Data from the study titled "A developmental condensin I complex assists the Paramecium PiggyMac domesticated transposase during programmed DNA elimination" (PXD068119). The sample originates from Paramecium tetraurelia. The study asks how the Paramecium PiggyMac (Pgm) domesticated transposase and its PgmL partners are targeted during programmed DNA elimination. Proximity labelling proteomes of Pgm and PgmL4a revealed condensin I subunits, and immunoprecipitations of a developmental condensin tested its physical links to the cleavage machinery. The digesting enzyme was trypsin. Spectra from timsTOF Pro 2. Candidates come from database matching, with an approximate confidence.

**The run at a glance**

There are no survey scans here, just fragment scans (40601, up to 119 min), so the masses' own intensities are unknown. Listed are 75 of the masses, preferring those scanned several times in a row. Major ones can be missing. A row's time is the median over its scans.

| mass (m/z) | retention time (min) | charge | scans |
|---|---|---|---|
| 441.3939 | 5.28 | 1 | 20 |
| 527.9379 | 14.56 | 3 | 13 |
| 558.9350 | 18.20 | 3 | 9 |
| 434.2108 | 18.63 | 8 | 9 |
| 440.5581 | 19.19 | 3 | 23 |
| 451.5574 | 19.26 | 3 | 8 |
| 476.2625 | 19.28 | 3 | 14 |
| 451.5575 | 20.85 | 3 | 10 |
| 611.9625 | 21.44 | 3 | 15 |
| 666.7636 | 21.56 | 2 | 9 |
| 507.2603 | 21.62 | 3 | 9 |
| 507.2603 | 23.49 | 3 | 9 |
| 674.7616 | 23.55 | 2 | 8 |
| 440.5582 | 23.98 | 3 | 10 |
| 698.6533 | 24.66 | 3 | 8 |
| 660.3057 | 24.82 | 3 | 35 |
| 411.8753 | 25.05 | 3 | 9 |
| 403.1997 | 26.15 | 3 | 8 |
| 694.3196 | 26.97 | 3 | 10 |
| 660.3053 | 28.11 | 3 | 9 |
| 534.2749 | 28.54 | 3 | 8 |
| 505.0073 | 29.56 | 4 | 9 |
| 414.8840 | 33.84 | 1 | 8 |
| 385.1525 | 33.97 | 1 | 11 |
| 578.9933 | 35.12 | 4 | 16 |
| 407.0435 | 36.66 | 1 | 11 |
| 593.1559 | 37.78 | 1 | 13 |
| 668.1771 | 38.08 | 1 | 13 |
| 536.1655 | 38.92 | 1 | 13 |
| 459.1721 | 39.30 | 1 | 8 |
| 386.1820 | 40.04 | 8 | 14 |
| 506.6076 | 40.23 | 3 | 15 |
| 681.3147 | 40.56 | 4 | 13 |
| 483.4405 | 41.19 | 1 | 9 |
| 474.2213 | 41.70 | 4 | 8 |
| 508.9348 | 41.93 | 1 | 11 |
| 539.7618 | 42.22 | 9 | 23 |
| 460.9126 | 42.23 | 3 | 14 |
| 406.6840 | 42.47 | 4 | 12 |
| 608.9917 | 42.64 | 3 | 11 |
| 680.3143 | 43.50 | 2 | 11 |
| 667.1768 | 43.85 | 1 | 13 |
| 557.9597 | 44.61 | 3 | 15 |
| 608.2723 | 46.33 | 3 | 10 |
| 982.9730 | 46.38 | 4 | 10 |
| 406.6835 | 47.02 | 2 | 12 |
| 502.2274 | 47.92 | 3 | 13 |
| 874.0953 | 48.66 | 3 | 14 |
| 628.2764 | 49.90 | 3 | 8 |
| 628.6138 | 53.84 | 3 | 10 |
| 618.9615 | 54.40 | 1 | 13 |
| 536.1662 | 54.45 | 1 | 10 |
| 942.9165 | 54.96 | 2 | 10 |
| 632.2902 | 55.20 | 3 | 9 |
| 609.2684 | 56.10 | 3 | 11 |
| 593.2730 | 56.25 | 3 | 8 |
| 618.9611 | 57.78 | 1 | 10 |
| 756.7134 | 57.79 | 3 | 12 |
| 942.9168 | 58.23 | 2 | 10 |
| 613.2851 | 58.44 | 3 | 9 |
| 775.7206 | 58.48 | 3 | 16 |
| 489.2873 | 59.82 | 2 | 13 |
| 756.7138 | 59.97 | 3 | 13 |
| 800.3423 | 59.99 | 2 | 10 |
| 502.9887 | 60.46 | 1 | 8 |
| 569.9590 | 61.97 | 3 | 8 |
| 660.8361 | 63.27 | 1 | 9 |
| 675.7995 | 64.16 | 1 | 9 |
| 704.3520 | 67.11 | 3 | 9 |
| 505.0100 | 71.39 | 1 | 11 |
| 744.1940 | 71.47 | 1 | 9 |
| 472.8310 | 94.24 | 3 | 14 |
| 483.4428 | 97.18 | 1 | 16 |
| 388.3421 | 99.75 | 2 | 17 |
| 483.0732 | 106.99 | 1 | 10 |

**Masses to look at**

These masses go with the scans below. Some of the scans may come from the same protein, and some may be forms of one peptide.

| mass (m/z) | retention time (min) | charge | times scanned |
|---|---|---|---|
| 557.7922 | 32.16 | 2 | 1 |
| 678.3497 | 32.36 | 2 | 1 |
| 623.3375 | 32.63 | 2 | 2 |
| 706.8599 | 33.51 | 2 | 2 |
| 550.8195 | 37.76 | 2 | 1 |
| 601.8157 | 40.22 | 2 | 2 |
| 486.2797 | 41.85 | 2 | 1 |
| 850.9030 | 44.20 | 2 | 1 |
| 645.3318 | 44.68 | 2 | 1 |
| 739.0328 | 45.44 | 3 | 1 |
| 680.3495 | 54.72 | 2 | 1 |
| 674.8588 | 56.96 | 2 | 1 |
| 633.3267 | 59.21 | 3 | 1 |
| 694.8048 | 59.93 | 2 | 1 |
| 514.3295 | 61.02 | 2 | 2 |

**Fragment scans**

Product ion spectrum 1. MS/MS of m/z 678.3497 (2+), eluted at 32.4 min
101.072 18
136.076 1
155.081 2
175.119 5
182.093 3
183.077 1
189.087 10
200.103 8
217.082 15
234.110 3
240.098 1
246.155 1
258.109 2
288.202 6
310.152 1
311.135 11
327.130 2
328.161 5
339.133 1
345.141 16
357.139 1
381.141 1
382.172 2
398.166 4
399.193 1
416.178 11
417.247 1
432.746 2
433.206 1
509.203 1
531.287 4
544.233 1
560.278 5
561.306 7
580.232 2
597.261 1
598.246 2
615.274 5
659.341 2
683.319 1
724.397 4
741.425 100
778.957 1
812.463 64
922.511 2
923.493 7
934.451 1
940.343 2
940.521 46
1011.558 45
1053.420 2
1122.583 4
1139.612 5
Likeliest peptide: SEQAQAPINEIR (0.99)
Identified fragments:
y6: 741.425
y7: 812.463
y8: 940.521
y9: 1011.558
immonium Q: 101.072
b3: 345.141
b2: 217.082
b4: 416.178
a2: 189.087
internal QA: 200.103
y8-NH3: 923.493
y10-H2O++: 561.306
y2: 288.202
y1: 175.119
b6: 615.274
y10: 1139.612
internal QAQ: 328.161
b4-H2O: 398.166
y6-NH3: 724.397
y4: 531.287
y10-NH3: 1122.583
y8-H2O: 922.511
b3-H2O: 327.130
b6-NH3: 598.246
internal EQ: 258.109
y3: 417.247
internal EQ-H2O: 240.098
b5: 544.233
b6-H2O: 597.261

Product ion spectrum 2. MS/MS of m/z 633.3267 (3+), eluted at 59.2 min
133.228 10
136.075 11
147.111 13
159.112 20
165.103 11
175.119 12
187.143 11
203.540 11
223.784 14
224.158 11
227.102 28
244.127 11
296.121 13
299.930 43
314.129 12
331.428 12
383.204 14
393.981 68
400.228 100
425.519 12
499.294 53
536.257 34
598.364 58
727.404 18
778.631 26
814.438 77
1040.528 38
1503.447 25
Likeliest peptide: SVGFQEPLPESEVVPQR (0.99)
Identified fragments:
y3: 400.228
y7: 814.438
y5: 598.364
y4: 499.294
y9: 1040.528
internal EP: 227.102
a2: 159.112
y6: 727.404
y3-NH3: 383.204
y1: 175.119
b3: 244.127

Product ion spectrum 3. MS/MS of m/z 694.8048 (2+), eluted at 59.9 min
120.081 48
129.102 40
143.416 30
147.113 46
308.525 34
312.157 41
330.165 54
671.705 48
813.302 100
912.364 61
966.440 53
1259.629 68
Likeliest peptide: [Acetyl]-SSLFVQC[Carbamidomethyl]M[Oxidation]AC[Carbamidomethyl]K (0.90)
Identified fragments:
y6: 813.302
y7: 912.364
b3: 330.165
immonium F: 120.081
y1: 147.113
b3-H2O: 312.157
y1-H2O: 129.102

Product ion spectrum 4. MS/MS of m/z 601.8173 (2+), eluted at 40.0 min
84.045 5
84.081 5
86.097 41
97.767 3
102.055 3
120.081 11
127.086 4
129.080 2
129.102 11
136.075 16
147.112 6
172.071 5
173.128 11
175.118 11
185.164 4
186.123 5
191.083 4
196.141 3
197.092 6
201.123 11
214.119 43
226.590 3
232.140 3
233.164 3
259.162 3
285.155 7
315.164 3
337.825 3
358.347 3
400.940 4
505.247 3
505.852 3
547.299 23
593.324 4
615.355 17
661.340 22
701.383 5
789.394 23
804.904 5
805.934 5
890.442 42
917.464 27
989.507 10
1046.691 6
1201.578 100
Likeliest peptide: VNVTQNPFQR (0.99)
Identified fragments:
b2: 214.119
y7: 890.442
y4: 547.299
y6: 789.394
y5: 661.340
y1: 175.118
immonium F: 120.081
y8: 989.507
b2-NH3: 197.092
immonium Q-NH3: 84.045
a2: 186.123
internal NVT: 315.164

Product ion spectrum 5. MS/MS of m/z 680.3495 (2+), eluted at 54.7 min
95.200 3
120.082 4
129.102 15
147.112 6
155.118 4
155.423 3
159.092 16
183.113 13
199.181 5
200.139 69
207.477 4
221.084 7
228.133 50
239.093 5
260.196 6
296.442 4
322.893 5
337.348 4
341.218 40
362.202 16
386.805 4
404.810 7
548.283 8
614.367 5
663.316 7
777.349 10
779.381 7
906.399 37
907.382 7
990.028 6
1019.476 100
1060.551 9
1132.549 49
Likeliest peptide: NLILENDWSQK (0.99)
Identified fragments:
y8: 1019.476
a2: 200.139
b2: 228.133
y9: 1132.549
b3: 341.218
y7: 906.399
y3: 362.202
immonium W: 159.092
y1-H2O: 129.102
y6: 777.349
y4: 548.283
y1: 147.112

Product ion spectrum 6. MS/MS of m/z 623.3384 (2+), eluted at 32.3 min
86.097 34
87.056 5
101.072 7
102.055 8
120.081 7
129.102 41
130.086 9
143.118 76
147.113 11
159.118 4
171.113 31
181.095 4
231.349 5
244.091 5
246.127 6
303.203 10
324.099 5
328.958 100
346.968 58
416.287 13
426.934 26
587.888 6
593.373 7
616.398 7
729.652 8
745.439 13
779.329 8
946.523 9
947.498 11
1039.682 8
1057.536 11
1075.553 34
Likeliest peptide: AVENSETVIGVK (0.99)
Identified fragments:
a2: 143.118
y1-H2O: 129.102
y10: 1075.553
immonium L/I: 86.097
b2: 171.113
y7: 745.439
y4: 416.287
y1: 147.113
y10-H2O: 1057.536
y3: 303.203
y9: 946.523
y1-NH3: 130.086
immonium E: 102.055
y6: 616.398
internal EN: 244.091
immonium N: 87.056

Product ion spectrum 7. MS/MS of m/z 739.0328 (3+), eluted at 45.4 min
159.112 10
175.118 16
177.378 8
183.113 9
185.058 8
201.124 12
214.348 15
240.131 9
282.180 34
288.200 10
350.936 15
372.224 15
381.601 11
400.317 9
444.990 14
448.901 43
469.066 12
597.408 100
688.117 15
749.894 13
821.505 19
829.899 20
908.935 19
Likeliest peptide: ISVEQC[Carbamidomethyl]TNDTM[Oxidation]VSHPLVLR (0.90)
Identified fragments:
y5: 597.408
b3-H2O: 282.180
y14++: 829.899
y7: 821.505
y1: 175.118
y13++: 749.894
b2: 201.124
y2: 288.200
b2-H2O: 183.113

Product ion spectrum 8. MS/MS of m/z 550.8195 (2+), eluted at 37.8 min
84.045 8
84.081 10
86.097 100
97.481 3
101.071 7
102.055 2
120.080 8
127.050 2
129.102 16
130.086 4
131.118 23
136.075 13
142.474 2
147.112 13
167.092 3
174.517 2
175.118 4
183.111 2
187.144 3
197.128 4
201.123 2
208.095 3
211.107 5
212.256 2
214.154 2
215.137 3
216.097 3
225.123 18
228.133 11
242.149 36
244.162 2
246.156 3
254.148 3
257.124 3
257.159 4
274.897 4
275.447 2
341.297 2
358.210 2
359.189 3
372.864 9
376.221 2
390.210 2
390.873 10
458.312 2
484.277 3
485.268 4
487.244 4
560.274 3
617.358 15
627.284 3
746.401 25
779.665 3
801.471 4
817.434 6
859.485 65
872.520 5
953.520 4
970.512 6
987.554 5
Likeliest peptide: LQIELQQTK (0.99)
Identified fragments:
immonium L/I: 86.097
y7: 859.485
b2: 242.149
y6: 746.401
b2-NH3: 225.123
y1-H2O: 129.102
y5: 617.358
y1: 147.112
immonium K-NH3: 84.081
immonium E-H2O: 84.045
immonium Q: 101.071
y8-NH3: 970.512
y8: 987.554
y8-H2O++: 485.268
y4-NH3: 487.244
y1-NH3: 130.086
y3-NH3: 359.189
b4: 484.277
internal QQ: 257.124
y3: 376.221
a2: 214.154
immonium E: 102.055
y3-H2O: 358.210

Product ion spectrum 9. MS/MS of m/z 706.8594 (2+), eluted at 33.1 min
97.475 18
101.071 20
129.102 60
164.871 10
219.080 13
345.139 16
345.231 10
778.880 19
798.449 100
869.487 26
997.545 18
Likeliest peptide: SEQAQAPINE[Carbamidomethyl]IR (0.30)
Identified fragments:
y6: 798.449
y7: 869.487
immonium Q: 101.071
y8: 997.545
b3: 345.139

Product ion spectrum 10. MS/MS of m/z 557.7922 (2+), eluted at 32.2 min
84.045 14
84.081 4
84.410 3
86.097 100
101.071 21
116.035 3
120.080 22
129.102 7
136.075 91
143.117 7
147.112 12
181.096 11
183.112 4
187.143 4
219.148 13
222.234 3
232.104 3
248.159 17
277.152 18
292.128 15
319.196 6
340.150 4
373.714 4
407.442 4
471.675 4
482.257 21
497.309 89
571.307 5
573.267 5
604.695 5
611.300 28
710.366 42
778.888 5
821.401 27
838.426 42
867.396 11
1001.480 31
Likeliest peptide: IYQVEYATK (0.99)
Identified fragments:
immonium L/I: 86.097
immonium Y: 136.075
y6: 710.366
y7: 838.426
y8: 1001.480
y5: 611.300
y7-NH3: 821.401
y4: 482.257
immonium Q: 101.071
b2: 277.152
y2: 248.159
internal YQ: 292.128
immonium E-H2O: 84.045
y1: 147.112
y1-H2O: 129.102
y3: 319.196
immonium K-NH3: 84.081

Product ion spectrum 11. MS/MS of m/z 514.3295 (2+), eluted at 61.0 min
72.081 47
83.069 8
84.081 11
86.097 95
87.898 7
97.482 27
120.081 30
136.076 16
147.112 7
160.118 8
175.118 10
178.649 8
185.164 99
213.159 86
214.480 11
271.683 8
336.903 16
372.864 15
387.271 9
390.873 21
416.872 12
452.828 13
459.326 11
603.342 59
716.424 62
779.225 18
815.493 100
Likeliest peptide: VLVISEIVR (0.98)
Identified fragments:
y7: 815.493
a2: 185.164
immonium L/I: 86.097
b2: 213.159
y6: 716.424
y5: 603.342
immonium V: 72.081
y1: 175.118
y3: 387.271

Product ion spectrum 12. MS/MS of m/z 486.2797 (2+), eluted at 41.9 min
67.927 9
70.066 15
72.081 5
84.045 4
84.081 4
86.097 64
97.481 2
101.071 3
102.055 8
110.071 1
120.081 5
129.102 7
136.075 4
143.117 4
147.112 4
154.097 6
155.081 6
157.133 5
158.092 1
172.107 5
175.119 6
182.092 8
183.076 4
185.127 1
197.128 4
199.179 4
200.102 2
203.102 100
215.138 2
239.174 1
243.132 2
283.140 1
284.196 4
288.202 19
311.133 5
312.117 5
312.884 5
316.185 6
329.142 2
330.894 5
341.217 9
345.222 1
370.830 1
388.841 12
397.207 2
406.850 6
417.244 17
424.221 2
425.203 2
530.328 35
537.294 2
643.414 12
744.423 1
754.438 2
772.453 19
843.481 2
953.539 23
Likeliest peptide: QAEIIIER (0.98)
Identified fragments:
immonium L/I: 86.097
y4: 530.328
y6: 772.453
y3: 417.244
y5: 643.414
b2-H2O: 182.092
immonium E: 102.055
y1: 175.119
a2: 172.107
b3-H2O: 311.133
b3-NH3: 312.117
immonium E-H2O: 84.045
b2-NH3: 183.076
a1: 101.071
b2: 200.102
b4-NH3: 425.203
b3: 329.142
y6-H2O: 754.438
b4-H2O: 424.221
y1-NH3: 158.092

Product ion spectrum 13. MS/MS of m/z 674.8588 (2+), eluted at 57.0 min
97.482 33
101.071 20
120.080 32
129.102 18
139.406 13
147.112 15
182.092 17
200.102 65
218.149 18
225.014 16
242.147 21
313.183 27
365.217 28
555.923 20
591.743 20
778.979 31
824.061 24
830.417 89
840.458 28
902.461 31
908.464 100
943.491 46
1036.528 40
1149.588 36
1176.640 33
Likeliest peptide: QAIQSIDEVFAK (0.99)
Identified fragments:
y8: 908.464
b2: 200.102
y9: 1036.528
immonium F: 120.080
y3: 365.217
b3: 313.183
internal IQ: 242.147
a1: 101.071
y1-H2O: 129.102
y2: 218.149
b2-H2O: 182.092
y1: 147.112

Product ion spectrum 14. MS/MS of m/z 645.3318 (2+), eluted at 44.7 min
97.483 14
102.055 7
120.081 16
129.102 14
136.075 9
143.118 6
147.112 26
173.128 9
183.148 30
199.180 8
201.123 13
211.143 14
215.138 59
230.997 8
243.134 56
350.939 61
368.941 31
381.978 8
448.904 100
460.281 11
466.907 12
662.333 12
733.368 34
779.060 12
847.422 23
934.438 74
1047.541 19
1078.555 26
Likeliest peptide: ELLSNASDALEK (0.99)
Identified fragments:
y9: 934.438
a2: 215.138
b2: 243.134
y7: 733.368
y1: 147.112
y8: 847.422
y10: 1047.541
y1-H2O: 129.102
internal LS: 201.123
y6: 662.333
y4: 460.281
internal LS-CO: 173.128
a1: 102.055

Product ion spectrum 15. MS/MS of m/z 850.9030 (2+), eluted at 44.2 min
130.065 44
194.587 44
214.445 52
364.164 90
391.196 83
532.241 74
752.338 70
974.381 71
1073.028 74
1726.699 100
Likeliest peptide: IYNIDTQTGM[Oxidation]AIC[Carbamidomethyl]GK (0.60)
Identified fragments:
y3: 364.164
b3: 391.196
y7: 752.338

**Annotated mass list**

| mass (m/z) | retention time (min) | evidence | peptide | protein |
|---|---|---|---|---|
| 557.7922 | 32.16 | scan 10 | IYQVEYATK | Proteasome alpha-type subunits domain-containing protein (A0CI35) |
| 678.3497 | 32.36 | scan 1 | SEQAQAPINEIR | DNA/RNA-binding protein Alba-like domain-containing protein (A0BUC6) |
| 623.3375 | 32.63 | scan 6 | AVENSETVIGVK | Proteasome alpha-type subunits domain-containing protein (A0CI35) |
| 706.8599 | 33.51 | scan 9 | SEQAQAPINE[Carbamidomethyl]IR (only a guess) | DNA/RNA-binding protein Alba-like domain-containing protein (A0BUC6), if the peptide is right |
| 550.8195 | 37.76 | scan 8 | LQIELQQTK | B box-type domain-containing protein (A0EC02) |
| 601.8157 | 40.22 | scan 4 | VNVTQNPFQR | arp3-1 |
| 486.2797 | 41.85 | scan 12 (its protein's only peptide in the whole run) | QAEIIIER | AP complex subunit beta (A0DHA8) (rests on one peptide) |
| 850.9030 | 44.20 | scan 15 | IYNIDTQTGM[Oxidation]AIC[Carbamidomethyl]GK (uncertain) | Proteasome alpha-type subunits domain-containing protein (A0CI35), if the peptide is right |
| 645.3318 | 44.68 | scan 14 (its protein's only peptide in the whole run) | ELLSNASDALEK | Histidine kinase/HSP90-like ATPase domain-containing protein (A0DIA4) (rests on one peptide) |
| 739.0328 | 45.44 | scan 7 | ISVEQC[Carbamidomethyl]TNDTM[Oxidation]VSHPLVLR | Myb-like domain-containing protein (A0BU84) |
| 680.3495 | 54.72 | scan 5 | NLILENDWSQK | Myb-like domain-containing protein (A0BU84) |
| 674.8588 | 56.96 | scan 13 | QAIQSIDEVFAK | Myb-like domain-containing protein (A0BU84) |
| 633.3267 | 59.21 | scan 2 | SVGFQEPLPESEVVPQR | DNA/RNA-binding protein Alba-like domain-containing protein (A0BUC6) |
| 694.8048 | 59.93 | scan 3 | [Acetyl]-SSLFVQC[Carbamidomethyl]M[Oxidation]AC[Carbamidomethyl]K | B box-type domain-containing protein (A0EC02) |
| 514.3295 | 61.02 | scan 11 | VLVISEIVR | DNA/RNA-binding protein Alba-like domain-containing protein (A0BUC6) |

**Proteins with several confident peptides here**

- Scans 1, 2 and 11: 3 peptides of DNA/RNA-binding protein Alba-like domain-containing protein (GSPATT00032375001, A0BUC6). These scans cover residues 13-24, 66-74 and 129-145 of its 290 residues. Scan 9 may belong here too.
- Scans 3 and 8: 2 peptides of B box-type domain-containing protein (GSPATT00025555001, A0EC02). These scans cover residues 2-12 and 190-198 of its 446 residues.
- Scans 5, 7 and 13: 3 peptides of Myb-like domain-containing protein (GSPATT00032333001, A0BU84). These scans cover residues 115-126, 236-254 and 267-277 of its 418 residues.
- Scans 6 and 10: 2 peptides of Proteasome alpha-type subunits domain-containing protein (GSPATT00038556001, A0CI35). These scans cover residues 19-39 of its 249 residues. Scan 15 may belong here too.